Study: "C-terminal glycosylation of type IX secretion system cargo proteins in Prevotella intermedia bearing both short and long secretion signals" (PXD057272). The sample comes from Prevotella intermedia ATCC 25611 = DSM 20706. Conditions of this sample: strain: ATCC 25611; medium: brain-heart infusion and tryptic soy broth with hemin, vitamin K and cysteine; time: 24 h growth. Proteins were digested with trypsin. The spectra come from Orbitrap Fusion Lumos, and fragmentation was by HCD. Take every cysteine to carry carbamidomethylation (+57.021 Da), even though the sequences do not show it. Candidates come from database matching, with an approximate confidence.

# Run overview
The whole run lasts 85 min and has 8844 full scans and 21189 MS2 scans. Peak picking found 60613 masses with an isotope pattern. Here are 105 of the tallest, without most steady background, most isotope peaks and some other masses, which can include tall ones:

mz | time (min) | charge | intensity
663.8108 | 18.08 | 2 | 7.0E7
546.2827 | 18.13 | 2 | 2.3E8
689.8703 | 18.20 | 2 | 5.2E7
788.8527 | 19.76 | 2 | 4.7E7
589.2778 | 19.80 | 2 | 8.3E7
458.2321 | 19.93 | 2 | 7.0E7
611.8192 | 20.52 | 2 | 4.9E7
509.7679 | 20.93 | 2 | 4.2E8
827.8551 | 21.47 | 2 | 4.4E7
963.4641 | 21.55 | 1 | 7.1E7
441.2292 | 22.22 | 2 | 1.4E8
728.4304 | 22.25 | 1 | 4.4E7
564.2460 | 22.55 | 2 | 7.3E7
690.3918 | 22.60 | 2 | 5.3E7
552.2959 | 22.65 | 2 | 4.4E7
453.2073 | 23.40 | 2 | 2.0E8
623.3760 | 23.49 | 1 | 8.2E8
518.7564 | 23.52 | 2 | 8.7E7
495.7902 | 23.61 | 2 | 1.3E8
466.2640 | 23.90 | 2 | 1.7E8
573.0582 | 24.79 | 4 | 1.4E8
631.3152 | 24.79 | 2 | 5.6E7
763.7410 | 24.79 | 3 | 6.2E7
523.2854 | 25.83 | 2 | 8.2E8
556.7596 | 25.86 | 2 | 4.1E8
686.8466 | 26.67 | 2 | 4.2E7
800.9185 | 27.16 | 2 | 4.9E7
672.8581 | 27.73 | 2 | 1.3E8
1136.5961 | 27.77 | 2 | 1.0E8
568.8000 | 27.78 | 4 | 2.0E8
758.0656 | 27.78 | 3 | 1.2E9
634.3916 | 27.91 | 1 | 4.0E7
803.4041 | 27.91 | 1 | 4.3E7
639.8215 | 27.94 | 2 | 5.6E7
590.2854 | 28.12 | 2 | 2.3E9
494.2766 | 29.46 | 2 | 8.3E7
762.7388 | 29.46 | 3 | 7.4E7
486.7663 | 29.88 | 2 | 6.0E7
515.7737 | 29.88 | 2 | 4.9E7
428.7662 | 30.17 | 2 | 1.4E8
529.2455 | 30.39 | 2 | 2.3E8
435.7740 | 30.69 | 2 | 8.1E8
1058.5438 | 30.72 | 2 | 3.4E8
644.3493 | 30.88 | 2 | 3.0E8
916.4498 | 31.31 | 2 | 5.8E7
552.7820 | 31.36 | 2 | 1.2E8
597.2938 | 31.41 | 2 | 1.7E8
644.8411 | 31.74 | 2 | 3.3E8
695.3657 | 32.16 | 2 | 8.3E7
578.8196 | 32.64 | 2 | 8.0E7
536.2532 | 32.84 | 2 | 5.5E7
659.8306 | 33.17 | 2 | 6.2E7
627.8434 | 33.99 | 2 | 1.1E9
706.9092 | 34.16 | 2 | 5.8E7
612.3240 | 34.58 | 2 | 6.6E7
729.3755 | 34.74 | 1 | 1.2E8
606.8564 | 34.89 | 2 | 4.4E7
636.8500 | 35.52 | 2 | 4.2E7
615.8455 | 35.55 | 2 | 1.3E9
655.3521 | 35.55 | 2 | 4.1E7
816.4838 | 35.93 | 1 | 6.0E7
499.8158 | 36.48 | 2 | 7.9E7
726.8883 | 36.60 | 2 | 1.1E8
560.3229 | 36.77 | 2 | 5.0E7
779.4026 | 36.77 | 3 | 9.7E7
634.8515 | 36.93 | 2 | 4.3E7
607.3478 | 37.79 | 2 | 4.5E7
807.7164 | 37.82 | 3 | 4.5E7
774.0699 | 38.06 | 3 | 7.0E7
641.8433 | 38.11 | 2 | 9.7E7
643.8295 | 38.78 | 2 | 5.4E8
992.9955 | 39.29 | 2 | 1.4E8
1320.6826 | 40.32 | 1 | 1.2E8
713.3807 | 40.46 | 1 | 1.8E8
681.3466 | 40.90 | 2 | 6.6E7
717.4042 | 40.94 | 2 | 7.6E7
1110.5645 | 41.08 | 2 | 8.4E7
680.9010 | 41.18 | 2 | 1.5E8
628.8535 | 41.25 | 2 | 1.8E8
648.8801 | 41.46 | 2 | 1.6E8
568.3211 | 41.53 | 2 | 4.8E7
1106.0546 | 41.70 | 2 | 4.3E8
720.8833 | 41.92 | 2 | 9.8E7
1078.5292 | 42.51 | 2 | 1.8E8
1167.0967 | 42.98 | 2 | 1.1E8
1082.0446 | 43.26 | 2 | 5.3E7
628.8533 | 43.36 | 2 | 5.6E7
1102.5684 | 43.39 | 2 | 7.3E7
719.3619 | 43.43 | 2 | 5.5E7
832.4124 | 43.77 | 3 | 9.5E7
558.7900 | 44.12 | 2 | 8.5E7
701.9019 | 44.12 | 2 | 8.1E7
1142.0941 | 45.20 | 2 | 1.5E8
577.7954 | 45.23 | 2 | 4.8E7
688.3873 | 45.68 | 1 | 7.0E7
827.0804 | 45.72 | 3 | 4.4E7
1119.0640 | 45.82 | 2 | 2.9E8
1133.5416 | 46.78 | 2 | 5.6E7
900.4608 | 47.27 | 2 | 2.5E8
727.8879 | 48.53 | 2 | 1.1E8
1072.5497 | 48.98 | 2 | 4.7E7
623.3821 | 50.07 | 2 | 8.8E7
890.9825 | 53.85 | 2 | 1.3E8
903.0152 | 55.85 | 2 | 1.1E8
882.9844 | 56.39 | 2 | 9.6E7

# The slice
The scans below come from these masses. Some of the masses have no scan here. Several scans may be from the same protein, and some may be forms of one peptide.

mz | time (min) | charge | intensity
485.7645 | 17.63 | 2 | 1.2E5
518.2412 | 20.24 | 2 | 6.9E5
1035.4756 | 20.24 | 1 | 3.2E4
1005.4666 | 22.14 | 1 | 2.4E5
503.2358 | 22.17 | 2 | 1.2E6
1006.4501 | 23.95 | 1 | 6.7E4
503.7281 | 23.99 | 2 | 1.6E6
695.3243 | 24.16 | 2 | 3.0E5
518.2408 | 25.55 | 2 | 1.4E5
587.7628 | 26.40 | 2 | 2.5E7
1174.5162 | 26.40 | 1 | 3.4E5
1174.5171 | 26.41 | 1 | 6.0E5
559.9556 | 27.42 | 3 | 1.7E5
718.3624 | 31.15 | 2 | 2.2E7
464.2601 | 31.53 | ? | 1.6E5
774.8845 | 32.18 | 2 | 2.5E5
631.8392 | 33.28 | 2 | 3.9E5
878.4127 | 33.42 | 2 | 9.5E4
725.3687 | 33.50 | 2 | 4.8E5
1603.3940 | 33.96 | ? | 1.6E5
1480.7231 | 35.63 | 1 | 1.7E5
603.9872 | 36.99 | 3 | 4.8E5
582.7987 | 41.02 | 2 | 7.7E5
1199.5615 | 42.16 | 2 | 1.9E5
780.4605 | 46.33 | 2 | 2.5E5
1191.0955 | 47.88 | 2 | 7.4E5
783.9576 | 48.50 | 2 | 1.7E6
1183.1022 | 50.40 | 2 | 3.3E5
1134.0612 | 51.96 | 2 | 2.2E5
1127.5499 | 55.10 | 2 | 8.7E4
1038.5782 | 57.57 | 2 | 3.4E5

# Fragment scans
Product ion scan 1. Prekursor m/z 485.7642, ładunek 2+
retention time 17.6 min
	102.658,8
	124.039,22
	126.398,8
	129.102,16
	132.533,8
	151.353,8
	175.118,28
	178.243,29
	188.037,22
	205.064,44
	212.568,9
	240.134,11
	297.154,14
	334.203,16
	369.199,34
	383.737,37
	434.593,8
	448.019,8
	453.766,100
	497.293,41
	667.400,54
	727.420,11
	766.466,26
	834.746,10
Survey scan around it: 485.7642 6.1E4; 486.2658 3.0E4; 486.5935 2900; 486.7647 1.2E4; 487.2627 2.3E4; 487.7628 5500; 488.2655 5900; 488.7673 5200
Rank 1: GM[Oxidation]VGIKGHR (confidence 0.99)
Protein: Phosphoserine aminotransferase (serC, A0A0H5B207)
Fragment matches: 453.77 (precursor-CH4SO(2+)); 667.40 (y6); 205.06 (b2); 497.29 (y4); 383.74 (y7(2+)); 369.20 (y3); 175.12 (y1); 766.47 (y7); 334.20 (y6(2+)); 297.15 (b4-CH4SO); 240.13 (b3-CH4SO)

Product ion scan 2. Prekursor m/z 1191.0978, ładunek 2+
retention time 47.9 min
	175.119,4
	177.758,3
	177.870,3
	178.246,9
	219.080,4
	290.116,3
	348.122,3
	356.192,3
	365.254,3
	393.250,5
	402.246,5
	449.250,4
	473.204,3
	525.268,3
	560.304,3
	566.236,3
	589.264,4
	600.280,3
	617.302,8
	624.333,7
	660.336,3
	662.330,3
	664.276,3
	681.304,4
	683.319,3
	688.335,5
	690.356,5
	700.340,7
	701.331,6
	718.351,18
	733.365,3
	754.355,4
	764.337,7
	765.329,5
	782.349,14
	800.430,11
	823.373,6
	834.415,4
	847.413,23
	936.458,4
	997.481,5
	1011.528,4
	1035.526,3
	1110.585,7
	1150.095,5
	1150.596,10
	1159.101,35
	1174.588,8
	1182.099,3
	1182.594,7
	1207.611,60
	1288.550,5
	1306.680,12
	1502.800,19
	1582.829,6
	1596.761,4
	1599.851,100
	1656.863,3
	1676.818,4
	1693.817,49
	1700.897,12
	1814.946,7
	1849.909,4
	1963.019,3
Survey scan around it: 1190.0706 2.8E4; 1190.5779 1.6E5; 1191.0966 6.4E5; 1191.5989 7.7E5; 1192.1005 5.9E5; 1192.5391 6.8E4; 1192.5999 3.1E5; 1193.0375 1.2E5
Rank 1: KGSM[Oxidation]FNTPPVVPIYTAMENLR (confidence 0.99)
Protein: Phosphoserine aminotransferase (serC, A0A0H5B207)
Fragment matches: 1599.85 (y14); 1207.61 (y10); 1159.10 (precursor-CH4SO(2+)); 1502.80 (y13); 718.35 (b7-CH4SO); 782.35 (b7); 1700.90 (y15); 1306.68 (y11); 800.43 (y14(2+)); 617.30 (b6-CH4SO); 1174.59 (b11); 764.34 (b7-H2O); 1182.59 (precursor-NH3(2+)); 1110.59 (b11-CH4SO); 1814.95 (y16); 1582.83 (y14-NH3); 393.25 (int PPVV); 765.33 (b7-NH3); 997.48 (y8); 402.25 (y3); 175.12 (y1); 834.42 (y7); 754.36 (a7); 681.30 (b6); 1011.53 (b10-CH4SO); 1182.10 (precursor-H2O(2+)); 662.33 (y5); 733.37 (y6); 356.19 (b4-CH4SO); 664.28 (b6-NH3)

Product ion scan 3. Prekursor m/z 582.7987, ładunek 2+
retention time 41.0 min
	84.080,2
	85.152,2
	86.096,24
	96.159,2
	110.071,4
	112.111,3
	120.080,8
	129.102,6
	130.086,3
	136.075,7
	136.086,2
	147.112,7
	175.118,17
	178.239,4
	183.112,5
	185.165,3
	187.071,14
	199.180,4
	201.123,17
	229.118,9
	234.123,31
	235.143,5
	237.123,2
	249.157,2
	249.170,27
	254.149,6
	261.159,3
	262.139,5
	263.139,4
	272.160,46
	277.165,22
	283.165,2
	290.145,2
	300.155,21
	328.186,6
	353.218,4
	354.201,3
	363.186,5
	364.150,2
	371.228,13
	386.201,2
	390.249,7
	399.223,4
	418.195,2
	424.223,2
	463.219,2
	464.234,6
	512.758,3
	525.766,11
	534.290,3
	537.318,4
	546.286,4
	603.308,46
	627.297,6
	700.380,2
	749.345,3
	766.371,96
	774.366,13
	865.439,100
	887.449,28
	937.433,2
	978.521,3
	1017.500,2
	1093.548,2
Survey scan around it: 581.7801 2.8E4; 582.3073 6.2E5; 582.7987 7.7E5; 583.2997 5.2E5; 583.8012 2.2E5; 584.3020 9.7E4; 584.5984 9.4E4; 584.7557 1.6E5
Rank 1: ADIVYGE[Methyl]IDR (confidence 0.90)
Protein: Phosphoserine aminotransferase (serC, A0A0H5B207)
Fragment matches: 865.44 (y7); 766.37 (y6); 272.16 (a3); 603.31 (y5); 86.10 (Imm-L/I); 300.16 (b3); 201.12 (int DI-CO); 175.12 (y1); 187.07 (b2); 371.23 (a4); 229.12 (int DI); 136.08 (Imm-Y); 328.19 (int DIV); 235.14 (int VY-CO); 546.29 (y4); 399.22 (b4); 263.14 (int VY); 749.35 (y6-NH3); 978.52 (y8); 364.15 (int YGE[Methyl]); 386.20 (y3-NH3); 463.22 (int VYGE[Methyl]); 1093.55 (y9); 290.15 (y2)

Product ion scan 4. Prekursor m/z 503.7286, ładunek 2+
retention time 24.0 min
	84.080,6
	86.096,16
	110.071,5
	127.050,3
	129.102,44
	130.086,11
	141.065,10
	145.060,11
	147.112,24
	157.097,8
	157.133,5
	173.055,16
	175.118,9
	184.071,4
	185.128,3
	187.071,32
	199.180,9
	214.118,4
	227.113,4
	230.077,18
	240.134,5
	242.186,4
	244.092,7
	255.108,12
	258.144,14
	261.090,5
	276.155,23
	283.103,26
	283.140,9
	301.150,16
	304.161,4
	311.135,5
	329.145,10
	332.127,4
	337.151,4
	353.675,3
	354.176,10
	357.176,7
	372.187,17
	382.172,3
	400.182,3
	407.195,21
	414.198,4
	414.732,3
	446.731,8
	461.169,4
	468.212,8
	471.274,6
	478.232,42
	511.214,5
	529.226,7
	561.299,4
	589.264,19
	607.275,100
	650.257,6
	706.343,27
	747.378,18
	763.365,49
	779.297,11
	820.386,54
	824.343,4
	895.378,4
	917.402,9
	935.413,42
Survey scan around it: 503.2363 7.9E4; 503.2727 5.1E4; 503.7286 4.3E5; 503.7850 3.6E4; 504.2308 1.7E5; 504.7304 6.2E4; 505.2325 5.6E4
Rank 1: AN[Deamidated]GGVEAMEK (confidence 0.99)
Protein: Phosphoserine aminotransferase (serC, A0A0H5B207)
Fragment matches: 607.28 (y5); 820.39 (y8); 763.37 (y7); 129.10 (y1-H2O); 935.41 (y9); 478.23 (y4); 187.07 (b2); 706.34 (y6); 283.10 (b4-H2O); 147.11 (y1); 276.16 (y2); 407.20 (y3); 589.26 (y5-H2O); 230.08 (int N[Deamidated]GG); 372.19 (a5); 173.06 (int N[Deamidated]G); 258.14 (y2-H2O); 130.09 (y1-NH3); 145.06 (int N[Deamidated]G-CO); 329.15 (int N[Deamidated]GGV); 917.40 (y9-H2O); 157.10 (int GV); 468.21 (y9(2+)); 529.23 (b6); 357.18 (int GVEA); 244.09 (b3); 84.08 (Imm-K-NH3); 261.09 (int ME); 511.21 (b6-H2O); 461.17 (int EAME); 332.13 (int EAM); 214.12 (int GGV); 353.68 (y6(2+)); 382.17 (b5-H2O); 400.18 (b5)

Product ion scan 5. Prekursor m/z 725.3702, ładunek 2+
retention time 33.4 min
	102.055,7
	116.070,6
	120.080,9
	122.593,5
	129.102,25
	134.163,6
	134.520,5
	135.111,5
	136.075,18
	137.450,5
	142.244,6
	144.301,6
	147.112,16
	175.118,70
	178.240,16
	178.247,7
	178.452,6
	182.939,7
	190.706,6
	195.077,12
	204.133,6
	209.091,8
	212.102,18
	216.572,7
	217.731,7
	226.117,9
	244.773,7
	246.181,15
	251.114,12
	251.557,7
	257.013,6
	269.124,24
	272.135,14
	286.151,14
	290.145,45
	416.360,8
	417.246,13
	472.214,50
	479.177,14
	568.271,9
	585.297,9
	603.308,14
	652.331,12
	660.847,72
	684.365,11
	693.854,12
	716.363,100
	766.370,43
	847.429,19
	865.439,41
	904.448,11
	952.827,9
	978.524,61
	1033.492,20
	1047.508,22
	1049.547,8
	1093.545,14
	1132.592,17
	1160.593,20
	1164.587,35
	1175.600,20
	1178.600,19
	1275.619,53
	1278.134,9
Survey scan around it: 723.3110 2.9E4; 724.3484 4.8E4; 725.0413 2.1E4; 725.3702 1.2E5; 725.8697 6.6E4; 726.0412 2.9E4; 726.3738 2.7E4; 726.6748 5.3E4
Relative to scan 3, the neutral mass is about 285.14 Da heavier. The peaks in common include that scan's y1, y2, y5, y6, y7, y8 and y9. Moved by the same mass: that scan's b2 to 472.21 (b4 here), b3 to 585.30 (b5 here), b4 to 684.37 (b6 here).
Rank 1: ERADIVYGE[Methyl]IDR (confidence 0.65); or other (confidence 0.35)
Protein: Phosphoserine aminotransferase (serC, A0A0H5B207), if the peptide is right
Fragment matches: 716.36 (precursor-H2O(2+)); 660.85 (y11(2+)); 175.12 (y1); 978.52 (y8); 1275.62 (b11); 472.21 (b4); 290.15 (y2); 766.37 (y6); 865.44 (y7); 1164.59 (y10); 269.12 (b2-NH3); 1047.51 (b9); 1160.59 (b10); 847.43 (b7); 136.08 (Imm-Y); 1132.59 (a10); 1093.55 (y9); 286.15 (b2); 272.14 (y2-H2O); 603.31 (y5); 652.33 (y11-NH3(2+)); 904.45 (b8); 684.37 (b6); 568.27 (b5-NH3); 585.30 (b5); 102.06 (a1)

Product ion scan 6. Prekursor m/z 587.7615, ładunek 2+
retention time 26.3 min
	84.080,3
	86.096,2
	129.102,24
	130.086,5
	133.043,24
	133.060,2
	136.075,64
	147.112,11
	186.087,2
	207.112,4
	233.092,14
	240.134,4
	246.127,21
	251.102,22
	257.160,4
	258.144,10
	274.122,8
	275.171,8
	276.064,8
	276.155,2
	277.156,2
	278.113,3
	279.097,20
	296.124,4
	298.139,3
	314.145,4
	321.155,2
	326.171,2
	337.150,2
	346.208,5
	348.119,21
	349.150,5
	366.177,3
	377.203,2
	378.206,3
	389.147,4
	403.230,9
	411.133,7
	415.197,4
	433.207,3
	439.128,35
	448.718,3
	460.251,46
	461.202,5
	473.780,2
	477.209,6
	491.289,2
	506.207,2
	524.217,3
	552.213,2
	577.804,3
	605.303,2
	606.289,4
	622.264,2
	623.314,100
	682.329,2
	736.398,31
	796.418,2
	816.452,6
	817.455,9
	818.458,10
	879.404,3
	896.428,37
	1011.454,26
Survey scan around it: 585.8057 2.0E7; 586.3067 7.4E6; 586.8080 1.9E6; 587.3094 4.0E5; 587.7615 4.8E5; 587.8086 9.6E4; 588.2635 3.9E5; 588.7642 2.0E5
Rank 1: YDCIYGGAQK (confidence 0.99)
Protein: Phosphoserine aminotransferase (serC, A0A0H5B207)
Fragment matches: 623.31 (y6); 136.08 (Imm-Y); 460.25 (y5); 896.43 (y8); 439.13 (b3); 736.40 (y7); 1011.45 (y9); 129.10 (y1-H2O); 133.04 (Imm-C(cam)); 251.10 (a2); 246.13 (int CI-CO); 279.10 (b2); 147.11 (y1); 258.14 (y2-NH3); 403.23 (y4); 275.17 (y2); 274.12 (int CI); 276.06 (int DC); 411.13 (a3); 130.09 (y1-NH3); 349.15 (int YGGA); 346.21 (y3); 389.15 (int DCI); 314.15 (int GGAQ); 257.16 (y2-H2O); 606.29 (y6-NH3); 448.72 (y8(2+)); 524.22 (a4); 879.40 (y8-NH3); 278.11 (int YGG); 84.08 (Imm-K-NH3); 86.10 (Imm-L/I); 552.21 (b4); 277.16 (int IY); 186.09 (int GGA)

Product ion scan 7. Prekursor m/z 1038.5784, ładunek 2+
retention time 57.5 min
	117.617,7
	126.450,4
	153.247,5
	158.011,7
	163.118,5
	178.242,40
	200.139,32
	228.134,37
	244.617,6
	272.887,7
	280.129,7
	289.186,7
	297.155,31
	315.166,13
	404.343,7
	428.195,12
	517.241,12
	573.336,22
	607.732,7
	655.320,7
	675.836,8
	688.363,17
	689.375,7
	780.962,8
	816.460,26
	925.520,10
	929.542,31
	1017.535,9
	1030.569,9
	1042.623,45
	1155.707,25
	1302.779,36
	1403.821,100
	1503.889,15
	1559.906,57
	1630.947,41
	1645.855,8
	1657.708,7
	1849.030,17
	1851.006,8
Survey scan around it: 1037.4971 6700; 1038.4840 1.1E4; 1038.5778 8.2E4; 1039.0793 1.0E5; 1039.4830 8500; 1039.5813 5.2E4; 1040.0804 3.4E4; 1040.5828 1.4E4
Rank 1: NLSMAGVTFIIIKDEVLGR (confidence 0.99)
Protein: Phosphoserine aminotransferase (serC, A0A0H5B207)
Fragment matches: 1403.82 (y12); 1559.91 (y14); 1042.62 (y9); 1630.95 (y15); 228.13 (b2); 1302.78 (y11); 200.14 (a2); 929.54 (y8); 297.16 (b3-H2O); 816.46 (y7); 1155.71 (y10); 573.34 (y5); 688.36 (y6); 1849.03 (y17); 315.17 (b3); 428.20 (b4-H2O); 517.24 (b5); 655.32 (b7-H2O)

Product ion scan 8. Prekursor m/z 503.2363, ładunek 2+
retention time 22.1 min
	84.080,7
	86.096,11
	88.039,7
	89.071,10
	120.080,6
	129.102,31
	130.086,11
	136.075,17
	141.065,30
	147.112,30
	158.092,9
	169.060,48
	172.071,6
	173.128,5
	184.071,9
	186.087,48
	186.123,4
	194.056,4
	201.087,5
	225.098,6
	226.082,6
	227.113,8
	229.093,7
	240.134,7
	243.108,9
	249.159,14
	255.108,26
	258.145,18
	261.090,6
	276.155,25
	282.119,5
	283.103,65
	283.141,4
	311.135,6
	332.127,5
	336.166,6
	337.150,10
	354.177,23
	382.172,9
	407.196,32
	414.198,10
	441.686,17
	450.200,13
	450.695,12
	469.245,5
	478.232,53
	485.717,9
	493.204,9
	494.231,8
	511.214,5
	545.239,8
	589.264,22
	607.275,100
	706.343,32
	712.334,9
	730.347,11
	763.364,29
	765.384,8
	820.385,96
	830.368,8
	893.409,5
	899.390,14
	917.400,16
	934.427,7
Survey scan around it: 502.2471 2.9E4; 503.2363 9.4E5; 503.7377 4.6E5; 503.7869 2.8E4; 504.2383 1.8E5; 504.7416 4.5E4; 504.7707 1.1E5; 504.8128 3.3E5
Relative to scan 4, this peptide measures about 0.98 Da lighter. Shared peaks include scan 4's y1, y2, y3, y4, y5, y6, y7 and y8. Moved by the same mass: scan 4's b2 to 186.09, b3 to 243.11, y9 to 934.43.
Rank 1: ANGGVEAMEK (confidence 0.99)
Protein: Phosphoserine aminotransferase (serC, A0A0H5B207)
Fragment matches: 607.28 (y5); 820.39 (y8); 283.10 (b4-NH3); 478.23 (y4); 169.06 (b2-NH3); 186.09 (b2); 407.20 (y3); 706.34 (y6); 129.10 (y1-H2O); 147.11 (y1); 763.36 (y7); 276.16 (y2); 589.26 (y5-H2O); 258.15 (y2-H2O); 917.40 (y9-NH3); 130.09 (y1-NH3); 382.17 (b5-NH3); 158.09 (a2); 243.11 (b3); 494.23 (precursor-H2O(2+)); 934.43 (y9); 84.08 (Imm-K-NH3); 229.09 (int NGG); 226.08 (b3-NH3); 261.09 (int ME); 172.07 (int NG); 225.10 (b3-H2O); 511.21 (b6-NH3); 201.09 (int EA); 282.12 (b4-H2O); 332.13 (int EAM)

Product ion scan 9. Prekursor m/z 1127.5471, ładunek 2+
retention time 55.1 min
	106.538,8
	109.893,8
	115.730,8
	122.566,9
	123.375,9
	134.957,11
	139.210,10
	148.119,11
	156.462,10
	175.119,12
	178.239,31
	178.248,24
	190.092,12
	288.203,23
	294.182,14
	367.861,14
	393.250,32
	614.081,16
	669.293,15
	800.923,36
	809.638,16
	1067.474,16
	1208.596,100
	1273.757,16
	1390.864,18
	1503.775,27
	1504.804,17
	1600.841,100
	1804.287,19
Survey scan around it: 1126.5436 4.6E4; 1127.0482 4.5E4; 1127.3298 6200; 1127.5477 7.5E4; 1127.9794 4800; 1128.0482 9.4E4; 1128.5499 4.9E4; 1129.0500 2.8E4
Rank 1: GSM[Oxidation]FNTPPVVPIYTAMEN[Deamidated]LR (confidence 0.85); or other (confidence 0.15)
Protein: Phosphoserine aminotransferase (serC, A0A0H5B207)
Fragment matches: 1208.60 (y10); 1600.84 (y14); 800.92 (y14(2+)); 393.25 (int PPVV); 1503.78 (y13); 288.20 (y2); 294.18 (int PPV); 175.12 (y1)

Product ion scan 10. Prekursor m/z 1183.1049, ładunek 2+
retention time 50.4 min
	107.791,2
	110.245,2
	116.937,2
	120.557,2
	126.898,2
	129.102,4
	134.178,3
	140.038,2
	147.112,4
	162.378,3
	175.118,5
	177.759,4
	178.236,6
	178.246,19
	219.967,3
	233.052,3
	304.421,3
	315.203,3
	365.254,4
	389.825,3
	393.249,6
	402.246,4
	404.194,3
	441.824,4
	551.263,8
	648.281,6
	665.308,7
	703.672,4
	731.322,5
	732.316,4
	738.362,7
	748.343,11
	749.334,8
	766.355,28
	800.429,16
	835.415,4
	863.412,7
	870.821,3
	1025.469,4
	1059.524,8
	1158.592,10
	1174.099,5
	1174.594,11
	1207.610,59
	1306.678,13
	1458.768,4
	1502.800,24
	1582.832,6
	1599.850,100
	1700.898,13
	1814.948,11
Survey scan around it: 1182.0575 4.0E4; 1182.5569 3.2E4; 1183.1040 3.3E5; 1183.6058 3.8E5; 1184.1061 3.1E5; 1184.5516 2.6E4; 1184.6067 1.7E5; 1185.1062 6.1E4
Relative to scan 2, the neutral mass is about 15.99 Da lighter. The peaks in common include scan 2's y3, y10, y11, y13, y14, y14(2+), y15 and y16. Shifted by that mass: that scan's b6 to 665.31, b7 to 766.36, b11 to 1158.59.
Rank 1: KGSMFNTPPVVPIYTAMENLR (confidence 0.90)
Protein: Phosphoserine aminotransferase (serC, A0A0H5B207)
Fragment matches: 1599.85 (y14); 1207.61 (y10); 766.36 (b7); 1502.80 (y13); 800.43 (y14(2+)); 1306.68 (y11); 1700.90 (y15); 748.34 (b7-H2O); 1814.95 (y16); 1174.59 (precursor-NH3(2+)); 1158.59 (b11); 551.26 (b5); 1059.52 (b10); 738.36 (a7); 665.31 (b6); 863.41 (b8); 1582.83 (y14-NH3); 393.25 (int PPVV); 648.28 (b6-NH3); 175.12 (y1); 1174.10 (precursor-H2O(2+)); 835.42 (a8); 402.25 (y3); 404.19 (b4)

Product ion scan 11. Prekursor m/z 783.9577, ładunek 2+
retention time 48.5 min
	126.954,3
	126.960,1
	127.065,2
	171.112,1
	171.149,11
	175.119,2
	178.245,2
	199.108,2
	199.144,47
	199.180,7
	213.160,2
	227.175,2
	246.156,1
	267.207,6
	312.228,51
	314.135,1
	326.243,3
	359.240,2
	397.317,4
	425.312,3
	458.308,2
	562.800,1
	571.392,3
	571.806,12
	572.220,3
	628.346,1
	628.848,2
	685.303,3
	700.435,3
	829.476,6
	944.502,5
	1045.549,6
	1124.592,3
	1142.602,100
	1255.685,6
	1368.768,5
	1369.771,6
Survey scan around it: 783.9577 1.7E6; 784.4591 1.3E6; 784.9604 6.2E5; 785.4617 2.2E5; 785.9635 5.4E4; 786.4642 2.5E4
Rank 1: VVLIPTDEEIVIAR (confidence 0.99)
Protein: Acetate kinase (ackA, A0A1P8JJ29)
Fragment matches: 1142.60 (y10); 312.23 (b3); 199.14 (b2); 571.81 (y10(2+)); 171.15 (a2); 199.18 (int LI-CO); 1255.69 (y11); 1369.77 (y12 13C); 829.48 (y7); 1045.55 (y9); 944.50 (y8); 1368.77 (y12); 397.32 (a4); 425.31 (b4); 1124.59 (y10-H2O); 571.39 (y5); 685.30 (int PTDEEI); 326.24 (int VLI); 572.22 (int PTDEE); 700.44 (y6); 175.12 (y1); 213.16 (int VL); 458.31 (y4); 199.11 (int PT); 227.18 (int LI); 628.85 (y11(2+) 13C); 359.24 (y3); 171.11 (int PT-CO); 246.16 (y2); 314.14 (int PTD); 628.35 (y11(2+)); 562.80 (y10-H2O(2+))

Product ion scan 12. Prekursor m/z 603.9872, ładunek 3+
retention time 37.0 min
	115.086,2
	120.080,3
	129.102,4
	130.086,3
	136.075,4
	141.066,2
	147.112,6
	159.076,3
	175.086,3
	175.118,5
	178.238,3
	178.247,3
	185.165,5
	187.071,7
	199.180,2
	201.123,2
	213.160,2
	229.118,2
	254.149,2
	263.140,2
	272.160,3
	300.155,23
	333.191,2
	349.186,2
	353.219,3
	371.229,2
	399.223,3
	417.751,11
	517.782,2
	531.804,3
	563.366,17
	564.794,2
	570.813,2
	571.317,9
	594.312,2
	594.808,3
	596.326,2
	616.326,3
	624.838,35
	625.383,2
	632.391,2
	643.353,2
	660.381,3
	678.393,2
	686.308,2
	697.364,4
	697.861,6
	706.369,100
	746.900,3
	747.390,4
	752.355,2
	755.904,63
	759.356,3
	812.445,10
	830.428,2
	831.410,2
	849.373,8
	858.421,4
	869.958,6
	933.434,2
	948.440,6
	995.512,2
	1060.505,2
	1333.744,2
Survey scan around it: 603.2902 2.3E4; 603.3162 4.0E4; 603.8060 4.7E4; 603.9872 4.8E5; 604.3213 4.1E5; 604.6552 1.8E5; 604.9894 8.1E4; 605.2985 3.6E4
Against scan 3, this peptide measures about 645.36 Da heavier. The peaks in common include that scan's b2, b3, b4 and y1.
Rank 1: ADIVYGEIDRN[Deamidated]KLFR (confidence 0.99)
Protein: Phosphoserine aminotransferase (serC, A0A0H5B207)
Fragment matches: 706.37 (y11(2+)); 755.90 (y12(2+)); 624.84 (y10(2+)); 300.16 (b3); 563.37 (y4); 417.75 (y6(2+)); 812.45 (y13(2+)); 187.07 (b2); 697.86 (y11-NH3(2+)); 869.96 (y14(2+)); 185.17 (int IV-CO); 175.12 (y1); 136.08 (Imm-Y); 747.39 (y12-NH3(2+)); 697.36 (y11-H2O(2+)); 746.90 (y12-H2O(2+)); 159.08 (a2); 399.22 (b4); 531.80 (y8(2+)); 272.16 (a3); 120.08 (Imm-F); 616.33 (y10-NH3(2+)); 263.14 (int VY); 201.12 (int DI-CO); 596.33 (y9(2+)); 678.39 (y5); 229.12 (int DI); 213.16 (int IV); 371.23 (a4)

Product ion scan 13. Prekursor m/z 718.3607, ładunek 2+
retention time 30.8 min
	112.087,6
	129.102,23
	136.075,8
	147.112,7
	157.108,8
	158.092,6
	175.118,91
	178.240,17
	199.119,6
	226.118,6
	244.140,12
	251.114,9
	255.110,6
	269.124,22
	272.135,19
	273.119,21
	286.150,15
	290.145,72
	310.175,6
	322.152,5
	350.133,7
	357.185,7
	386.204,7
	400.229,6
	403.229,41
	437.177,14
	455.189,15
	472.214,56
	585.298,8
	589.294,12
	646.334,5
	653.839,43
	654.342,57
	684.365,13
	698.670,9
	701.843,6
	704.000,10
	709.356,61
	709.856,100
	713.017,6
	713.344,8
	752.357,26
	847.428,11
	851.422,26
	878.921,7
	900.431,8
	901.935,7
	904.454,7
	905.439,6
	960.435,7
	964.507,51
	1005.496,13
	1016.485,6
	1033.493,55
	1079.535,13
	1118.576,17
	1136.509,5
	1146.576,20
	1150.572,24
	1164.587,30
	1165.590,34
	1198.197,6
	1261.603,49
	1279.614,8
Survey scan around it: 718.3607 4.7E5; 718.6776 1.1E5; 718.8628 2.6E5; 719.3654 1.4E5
Rank 1: ERADIVYGEIDR (confidence 0.99)
Protein: Phosphoserine aminotransferase (serC, A0A0H5B207)
Fragment matches: 709.86 (precursor-H2O(2+) 13C); 175.12 (y1); 290.15 (y2); 709.36 (precursor-H2O(2+)); 654.34 (y11(2+) 13C); 472.21 (b4); 1033.49 (b9); 964.51 (y8); 1261.60 (b11); 653.84 (y11(2+)); 403.23 (y3); 851.42 (y7); 752.36 (y6); 1150.57 (y10); 269.12 (b2-NH3); 273.12 (y2-NH3); 1146.58 (b10); 272.14 (y2-H2O); 1118.58 (a10); 455.19 (b4-NH3); 286.15 (b2); 1005.50 (a9); 684.37 (b6); 1079.54 (y9); 589.29 (y5); 847.43 (b7); 136.08 (Imm-Y); 157.11 (y1-H2O); 585.30 (b5); 350.13 (int YGE); 386.20 (y3-NH3); 904.45 (b8); 357.19 (b3); 158.09 (y1-NH3); 112.09 (Imm-R-NH3)

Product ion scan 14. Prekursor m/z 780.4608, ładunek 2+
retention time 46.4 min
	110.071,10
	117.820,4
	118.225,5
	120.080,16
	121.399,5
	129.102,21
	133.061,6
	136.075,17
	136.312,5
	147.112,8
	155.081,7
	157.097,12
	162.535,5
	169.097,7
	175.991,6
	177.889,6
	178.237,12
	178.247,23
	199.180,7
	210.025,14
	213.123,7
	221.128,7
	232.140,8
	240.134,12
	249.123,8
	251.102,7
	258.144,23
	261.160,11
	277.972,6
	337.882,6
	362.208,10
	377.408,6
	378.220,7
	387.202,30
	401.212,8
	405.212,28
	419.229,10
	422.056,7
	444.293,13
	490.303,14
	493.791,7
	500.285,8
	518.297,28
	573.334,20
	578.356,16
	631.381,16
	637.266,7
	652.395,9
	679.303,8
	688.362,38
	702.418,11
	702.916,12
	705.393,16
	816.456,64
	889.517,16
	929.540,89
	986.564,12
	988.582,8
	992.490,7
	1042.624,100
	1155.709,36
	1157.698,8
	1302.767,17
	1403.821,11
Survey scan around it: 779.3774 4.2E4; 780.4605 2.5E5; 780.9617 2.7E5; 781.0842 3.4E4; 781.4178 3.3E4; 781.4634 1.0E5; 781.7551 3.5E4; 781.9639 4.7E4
Relative to scan 7, the neutral mass is about 516.24 Da lighter. Recurring here: scan 7's y5, y6, y7, y8, y9, y10, y11 and y12.
Rank 1: GVTFIIIKDEVLGR (confidence 0.99)
Protein: Phosphoserine aminotransferase (serC, A0A0H5B207)
Fragment matches: 1042.62 (y9); 929.54 (y8); 816.46 (y7); 688.36 (y6); 1155.71 (y10); 387.20 (b4-H2O); 518.30 (b5); 405.21 (b4); 258.14 (b3); 129.10 (a2); 573.33 (y5); 1302.77 (y11); 120.08 (Imm-F); 578.36 (y10(2+)); 631.38 (b6); 490.30 (a5); 444.29 (y4); 702.92 (y12(2+) 13C); 240.13 (b3-H2O); 157.10 (b2); 1403.82 (y12); 702.42 (y12(2+)); 261.16 (int FI); 362.21 (int TFI); 249.12 (int TF); 232.14 (y2); 500.29 (b5-H2O); 221.13 (int TF-CO)

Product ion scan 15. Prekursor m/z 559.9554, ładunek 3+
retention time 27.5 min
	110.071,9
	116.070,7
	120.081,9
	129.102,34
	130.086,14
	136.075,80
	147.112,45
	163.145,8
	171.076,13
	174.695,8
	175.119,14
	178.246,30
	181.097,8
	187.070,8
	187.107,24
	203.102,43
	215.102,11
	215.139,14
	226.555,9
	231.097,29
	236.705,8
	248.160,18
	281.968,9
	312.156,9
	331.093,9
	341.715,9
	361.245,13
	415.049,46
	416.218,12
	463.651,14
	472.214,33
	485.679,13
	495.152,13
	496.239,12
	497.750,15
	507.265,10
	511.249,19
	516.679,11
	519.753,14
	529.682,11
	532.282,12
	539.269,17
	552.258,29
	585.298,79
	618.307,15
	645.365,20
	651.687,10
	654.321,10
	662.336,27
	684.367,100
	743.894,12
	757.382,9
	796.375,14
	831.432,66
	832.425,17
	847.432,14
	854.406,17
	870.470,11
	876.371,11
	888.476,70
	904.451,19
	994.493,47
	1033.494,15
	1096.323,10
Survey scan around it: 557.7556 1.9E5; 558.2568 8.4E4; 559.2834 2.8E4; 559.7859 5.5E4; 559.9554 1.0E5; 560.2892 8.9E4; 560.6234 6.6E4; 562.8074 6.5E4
Against scan 13, the neutral mass is about 242.14 Da heavier. The peaks in common include that scan's b4, b5, b6, b7, b8 and b9. Moved by the same mass: that scan's y2 to 532.28 (y4 here), y3 to 645.37 (y5 here), y5 to 831.43 (y7 here), y6 to 994.49 (y8 here).
Rank 1: ERADIVYGEIDRNK (confidence 0.98)
Protein: Phosphoserine aminotransferase (serC, A0A0H5B207)
Fragment matches: 684.37 (b6); 136.08 (Imm-Y); 585.30 (b5); 831.43 (y7); 994.49 (y8); 147.11 (y1); 129.10 (y1-H2O); 472.21 (b4); 645.37 (y5); 904.45 (b8); 1033.49 (b9); 497.75 (y8(2+)); 847.43 (b7); 130.09 (y1-NH3); 532.28 (y4); 416.22 (y7(2+)); 757.38 (y6-NH3); 187.07 (int AD)

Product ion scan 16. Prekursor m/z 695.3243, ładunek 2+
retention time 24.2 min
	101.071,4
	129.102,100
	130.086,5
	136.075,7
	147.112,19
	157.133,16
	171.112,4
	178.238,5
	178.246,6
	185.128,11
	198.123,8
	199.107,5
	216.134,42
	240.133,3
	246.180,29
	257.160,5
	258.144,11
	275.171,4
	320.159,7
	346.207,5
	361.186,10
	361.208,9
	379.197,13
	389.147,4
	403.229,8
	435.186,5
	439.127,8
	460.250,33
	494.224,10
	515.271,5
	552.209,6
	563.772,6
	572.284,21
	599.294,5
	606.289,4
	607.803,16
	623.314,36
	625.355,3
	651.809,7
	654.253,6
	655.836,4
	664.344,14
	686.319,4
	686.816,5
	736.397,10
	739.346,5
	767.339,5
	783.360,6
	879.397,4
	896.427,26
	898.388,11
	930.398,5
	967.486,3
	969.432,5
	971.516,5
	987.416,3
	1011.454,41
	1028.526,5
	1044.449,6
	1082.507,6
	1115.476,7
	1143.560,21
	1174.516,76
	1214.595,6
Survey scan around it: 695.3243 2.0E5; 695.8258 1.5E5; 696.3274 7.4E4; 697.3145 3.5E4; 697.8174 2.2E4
Against scan 6, the neutral mass is about 215.13 Da heavier. The peaks in common include scan 6's y2, y3, y4, y5, y6, y7, y8 and y9. Moved by the same mass: that scan's b2 to 494.22 (b4 here), b3 to 654.25 (b5 here), b4 to 767.34 (b6 here).
Rank 1: SKYDCIYGGAQK (confidence 0.99)
Protein: Phosphoserine aminotransferase (serC, A0A0H5B207)
Fragment matches: 129.10 (y1-H2O); 1174.52 (y10); 216.13 (b2); 1011.45 (y9); 623.31 (y6); 460.25 (y5); 896.43 (y8); 147.11 (y1); 379.20 (b3); 258.14 (y2-NH3); 736.40 (y7); 361.19 (b3-H2O); 494.22 (b4); 403.23 (y4); 439.13 (int YDC); 198.12 (b2-H2O); 651.81 (y11(2+)); 136.08 (Imm-Y); 1115.48 (b10); 552.21 (int YDCI); 654.25 (b5); 1044.45 (b9); 686.82 (precursor-NH3(2+)); 130.09 (y1-NH3); 346.21 (y3); 930.40 (b7); 257.16 (y2-H2O); 767.34 (b6); 739.35 (a6); 199.11 (b2-NH3); 101.07 (Imm-Q); 275.17 (y2); 389.15 (int DCI); 686.32 (precursor-H2O(2+)); 879.40 (y8-NH3); 606.29 (y6-NH3); 987.42 (b8)

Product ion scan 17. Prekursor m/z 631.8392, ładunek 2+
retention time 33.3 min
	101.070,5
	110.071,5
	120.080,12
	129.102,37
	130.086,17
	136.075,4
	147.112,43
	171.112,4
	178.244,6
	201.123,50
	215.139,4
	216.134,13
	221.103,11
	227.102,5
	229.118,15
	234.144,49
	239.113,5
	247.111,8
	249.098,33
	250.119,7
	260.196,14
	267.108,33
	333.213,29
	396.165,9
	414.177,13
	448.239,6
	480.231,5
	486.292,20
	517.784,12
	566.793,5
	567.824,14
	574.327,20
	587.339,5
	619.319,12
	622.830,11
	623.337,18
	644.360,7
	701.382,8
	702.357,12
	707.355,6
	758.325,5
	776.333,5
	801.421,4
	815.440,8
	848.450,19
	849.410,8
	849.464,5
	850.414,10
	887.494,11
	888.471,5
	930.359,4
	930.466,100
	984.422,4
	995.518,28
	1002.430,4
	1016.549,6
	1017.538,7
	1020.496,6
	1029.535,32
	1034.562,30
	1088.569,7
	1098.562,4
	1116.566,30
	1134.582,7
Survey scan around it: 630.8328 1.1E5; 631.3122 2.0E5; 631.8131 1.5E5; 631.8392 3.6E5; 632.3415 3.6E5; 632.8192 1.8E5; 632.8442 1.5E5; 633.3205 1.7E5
Rank 1: DIFSRPVDVSK (confidence 0.99)
Protein: Phosphoserine aminotransferase (serC, A0A0H5B207)
Fragment matches: 930.47 (b8); 201.12 (a2); 234.14 (y2); 147.11 (y1); 129.10 (y1-H2O); 1029.54 (b9); 1116.57 (b10); 1034.56 (y9); 333.21 (y3); 574.33 (y10(2+)); 130.09 (y1-NH3); 229.12 (b2); 216.13 (y2-H2O); 517.78 (y9(2+)); 120.08 (Imm-F); 619.32 (b5); 622.83 (precursor-H2O(2+)); 887.49 (y8); 815.44 (b7); 1088.57 (a10); 644.36 (y6); 1017.54 (y9-NH3); 448.24 (y4); 1016.55 (y9-H2O); 1098.56 (b10-H2O)

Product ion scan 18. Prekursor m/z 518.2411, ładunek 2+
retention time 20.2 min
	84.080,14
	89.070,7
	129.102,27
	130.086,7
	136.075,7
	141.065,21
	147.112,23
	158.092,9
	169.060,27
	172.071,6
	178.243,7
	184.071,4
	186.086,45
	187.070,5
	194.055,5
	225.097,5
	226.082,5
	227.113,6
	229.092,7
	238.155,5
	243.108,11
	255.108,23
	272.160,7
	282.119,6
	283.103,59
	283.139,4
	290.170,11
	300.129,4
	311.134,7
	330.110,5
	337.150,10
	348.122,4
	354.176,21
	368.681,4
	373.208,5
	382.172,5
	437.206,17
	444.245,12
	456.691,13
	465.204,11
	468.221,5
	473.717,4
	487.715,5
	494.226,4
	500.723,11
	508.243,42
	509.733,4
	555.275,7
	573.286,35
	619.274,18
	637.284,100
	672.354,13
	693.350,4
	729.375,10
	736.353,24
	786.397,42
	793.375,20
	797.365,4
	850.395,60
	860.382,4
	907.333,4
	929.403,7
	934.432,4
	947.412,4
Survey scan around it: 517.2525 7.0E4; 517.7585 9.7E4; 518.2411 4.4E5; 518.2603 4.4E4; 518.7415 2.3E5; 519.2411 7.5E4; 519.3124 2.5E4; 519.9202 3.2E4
Compared with scan 8, the neutral mass is about 30.01 Da heavier. Shared peaks include that scan's b2, b3 and y1. Moved by the same mass: scan 8's y3 to 437.21, y4 to 508.24, y5 to 637.28, y6 to 736.35, y7 to 793.38.
Rank 1: ANGGVEAM[Oxidation]E[Methyl]K (confidence 0.90)
Protein: Phosphoserine aminotransferase (serC, A0A0H5B207)
Fragment matches: 637.28 (y5); 850.40 (y8); 283.10 (b4-NH3); 186.09 (b2); 508.24 (y4); 786.40 (y8-CH4SO); 573.29 (y5-CH4SO); 129.10 (y1-H2O); 169.06 (b2-NH3); 736.35 (y6); 147.11 (y1); 793.38 (y7); 619.27 (y5-H2O); 437.21 (y3); 84.08 (Imm-K-NH3); 672.35 (y6-CH4SO); 444.25 (y4-CH4SO); 243.11 (b3); 290.17 (y2); 729.38 (y7-CH4SO); 158.09 (a2); 130.09 (y1-NH3); 272.16 (y2-H2O); 229.09 (int NGG); 172.07 (int NG); 282.12 (b4-H2O); 330.11 (int EAM[Oxidation]-H2O); 373.21 (y3-CH4SO); 382.17 (b5-NH3); 226.08 (b3-NH3); 225.10 (b3-H2O); 300.13 (b4); 368.68 (y6(2+)); 947.41 (y9-NH3); 348.12 (int EAM[Oxidation]); 473.72 (y9-H2O(2+))

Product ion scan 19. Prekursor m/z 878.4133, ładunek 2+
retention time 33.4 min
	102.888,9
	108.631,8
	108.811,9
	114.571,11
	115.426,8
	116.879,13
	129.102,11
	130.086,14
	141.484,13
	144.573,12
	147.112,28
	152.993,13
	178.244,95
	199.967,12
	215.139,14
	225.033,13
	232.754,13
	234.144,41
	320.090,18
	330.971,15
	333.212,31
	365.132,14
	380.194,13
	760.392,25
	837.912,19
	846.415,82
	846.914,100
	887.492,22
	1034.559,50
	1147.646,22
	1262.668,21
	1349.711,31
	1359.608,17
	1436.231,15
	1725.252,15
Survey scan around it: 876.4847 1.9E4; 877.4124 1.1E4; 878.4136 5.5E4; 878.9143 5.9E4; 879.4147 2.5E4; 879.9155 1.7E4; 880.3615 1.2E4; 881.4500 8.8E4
Relative to scan 17, the neutral mass is about 493.15 Da heavier. Recurring here: scan 17's y1, y2, y3, y8 and y9.
Rank 1: GDM[Oxidation]SSDIFSRPVDVSK (confidence 0.99)
Protein: Phosphoserine aminotransferase (serC, A0A0H5B207)
Fragment matches: 846.91 (precursor-CH4SO(2+) 13C); 846.42 (precursor-CH4SO(2+)); 1034.56 (y9); 234.14 (y2); 1349.71 (y12); 333.21 (y3); 147.11 (y1); 887.49 (y8); 1147.65 (y10); 1262.67 (y11); 320.09 (b3); 1359.61 (b13-CH4SO); 130.09 (y1-NH3); 129.10 (y1-H2O)

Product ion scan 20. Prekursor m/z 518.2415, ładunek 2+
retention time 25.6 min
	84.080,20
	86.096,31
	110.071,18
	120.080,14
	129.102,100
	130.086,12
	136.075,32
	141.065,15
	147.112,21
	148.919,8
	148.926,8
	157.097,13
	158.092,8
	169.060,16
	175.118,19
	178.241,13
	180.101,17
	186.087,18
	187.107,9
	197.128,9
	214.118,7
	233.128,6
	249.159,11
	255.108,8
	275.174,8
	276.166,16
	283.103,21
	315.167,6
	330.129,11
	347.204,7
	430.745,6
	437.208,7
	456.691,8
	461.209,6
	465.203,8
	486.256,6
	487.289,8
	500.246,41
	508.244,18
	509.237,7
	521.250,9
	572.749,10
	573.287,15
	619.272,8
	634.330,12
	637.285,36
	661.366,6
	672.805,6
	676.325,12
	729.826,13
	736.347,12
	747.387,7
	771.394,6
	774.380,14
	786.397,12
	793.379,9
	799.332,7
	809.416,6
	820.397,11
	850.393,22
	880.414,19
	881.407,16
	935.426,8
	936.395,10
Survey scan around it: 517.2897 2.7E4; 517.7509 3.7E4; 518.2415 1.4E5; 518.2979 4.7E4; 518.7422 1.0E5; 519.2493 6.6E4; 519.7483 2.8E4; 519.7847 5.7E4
The same precursor as scan 18, but 5 min later. The peaks in common include that scan's b2, y1, y3, y4, y5, y6, y7 and y8.
Rank 1: ANGGVEAM[Oxidation]E[Methyl]K (confidence 0.90)
Protein: Phosphoserine aminotransferase (serC, A0A0H5B207)
Fragment matches: 129.10 (y1-H2O); 637.29 (y5); 850.39 (y8); 147.11 (y1); 283.10 (b4-NH3); 84.08 (Imm-K-NH3); 186.09 (b2); 508.24 (y4); 169.06 (b2-NH3); 573.29 (y5-CH4SO); 130.09 (y1-NH3); 786.40 (y8-CH4SO); 736.35 (y6); 793.38 (y7); 158.09 (a2); 619.27 (y5-H2O); 509.24 (precursor-H2O(2+)); 437.21 (y3); 214.12 (int GGV)

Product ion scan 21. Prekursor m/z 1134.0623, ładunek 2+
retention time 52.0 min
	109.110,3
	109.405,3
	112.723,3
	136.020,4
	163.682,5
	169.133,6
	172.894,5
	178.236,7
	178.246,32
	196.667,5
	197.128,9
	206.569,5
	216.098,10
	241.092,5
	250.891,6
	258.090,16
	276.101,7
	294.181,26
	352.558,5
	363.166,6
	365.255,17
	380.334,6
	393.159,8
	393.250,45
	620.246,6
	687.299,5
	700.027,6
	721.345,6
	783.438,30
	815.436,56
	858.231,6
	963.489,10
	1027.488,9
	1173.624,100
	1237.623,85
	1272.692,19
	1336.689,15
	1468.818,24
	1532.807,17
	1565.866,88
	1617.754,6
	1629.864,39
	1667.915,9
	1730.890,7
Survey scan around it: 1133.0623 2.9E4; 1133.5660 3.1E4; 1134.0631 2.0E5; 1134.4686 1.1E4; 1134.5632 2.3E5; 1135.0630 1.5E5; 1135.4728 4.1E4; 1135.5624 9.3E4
Rank 1: GSMFNTPPVVPIYTAM[Oxidation]E[Methyl]NLR (confidence 0.35); or other (confidence 0.65)
Protein: Phosphoserine aminotransferase (serC, A0A0H5B207), if the peptide is right
Fragment matches: 1173.62 (y10-CH4SO); 1565.87 (y14-CH4SO); 1237.62 (y10); 815.44 (y14(2+)); 393.25 (int PPVV); 1629.86 (y14); 783.44 (y14-CH4SO(2+)); 294.18 (int PPV); 1468.82 (y13-CH4SO); 1272.69 (y11-CH4SO); 1532.81 (y13); 258.09 (b3-H2O); 1336.69 (y11); 963.49 (y8-CH4SO); 1027.49 (y8); 393.16 (int MFN); 276.10 (b3); 620.25 (b6-H2O); 363.17 (int FNT)

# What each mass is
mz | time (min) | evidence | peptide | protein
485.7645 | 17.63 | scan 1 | GM[Oxidation]VGIKGHR | serC
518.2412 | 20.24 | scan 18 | ANGGVEAM[Oxidation]E[Methyl]K | serC
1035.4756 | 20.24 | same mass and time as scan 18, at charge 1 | ANGGVEAM[Oxidation]E[Methyl]K | serC
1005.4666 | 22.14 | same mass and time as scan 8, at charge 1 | ANGGVEAMEK | serC
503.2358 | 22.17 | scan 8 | ANGGVEAMEK | serC
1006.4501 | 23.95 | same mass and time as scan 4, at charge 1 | AN[Deamidated]GGVEAMEK | serC
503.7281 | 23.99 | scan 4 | AN[Deamidated]GGVEAMEK | serC
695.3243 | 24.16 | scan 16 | SKYDCIYGGAQK | serC
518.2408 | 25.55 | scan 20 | ANGGVEAM[Oxidation]E[Methyl]K | serC
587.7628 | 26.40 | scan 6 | YDCIYGGAQK | serC
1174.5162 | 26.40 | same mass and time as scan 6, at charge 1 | YDCIYGGAQK | serC
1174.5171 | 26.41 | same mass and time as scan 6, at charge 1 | YDCIYGGAQK | serC
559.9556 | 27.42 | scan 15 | ERADIVYGEIDRNK | serC
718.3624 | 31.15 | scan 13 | ERADIVYGEIDR | serC
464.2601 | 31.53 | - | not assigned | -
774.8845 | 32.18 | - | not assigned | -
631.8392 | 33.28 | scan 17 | DIFSRPVDVSK | serC
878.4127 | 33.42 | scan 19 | GDM[Oxidation]SSDIFSRPVDVSK | serC
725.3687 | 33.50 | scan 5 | ERADIVYGE[Methyl]IDR (uncertain) | serC, if the peptide is right
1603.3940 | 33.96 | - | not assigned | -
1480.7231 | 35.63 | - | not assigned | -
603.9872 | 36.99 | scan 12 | ADIVYGEIDRN[Deamidated]KLFR | serC
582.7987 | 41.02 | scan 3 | ADIVYGE[Methyl]IDR | serC
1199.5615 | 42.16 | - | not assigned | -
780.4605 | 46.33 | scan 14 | GVTFIIIKDEVLGR | serC
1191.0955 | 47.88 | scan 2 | KGSM[Oxidation]FNTPPVVPIYTAMENLR | serC
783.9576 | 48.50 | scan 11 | VVLIPTDEEIVIAR | ackA
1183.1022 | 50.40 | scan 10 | KGSMFNTPPVVPIYTAMENLR | serC
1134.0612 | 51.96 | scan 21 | GSMFNTPPVVPIYTAM[Oxidation]E[Methyl]NLR (only a guess) | serC, if the peptide is right
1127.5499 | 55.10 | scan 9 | GSM[Oxidation]FNTPPVVPIYTAMEN[Deamidated]LR | serC
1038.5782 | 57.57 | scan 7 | NLSMAGVTFIIIKDEVLGR | serC

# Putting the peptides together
- Scans 1, 2, 3, 4, 6, 7, 8, 9, 10, 12, 13, 14, 15, 16, 17, 18, 19 and 20: 14 peptides of Phosphoserine aminotransferase (serC, A0A0H5B207). These scans cover residues 165-209, 226-246, 250-259, 263-279 and 316-324 of its 356 residues. Scans 5 and 21 may belong here too.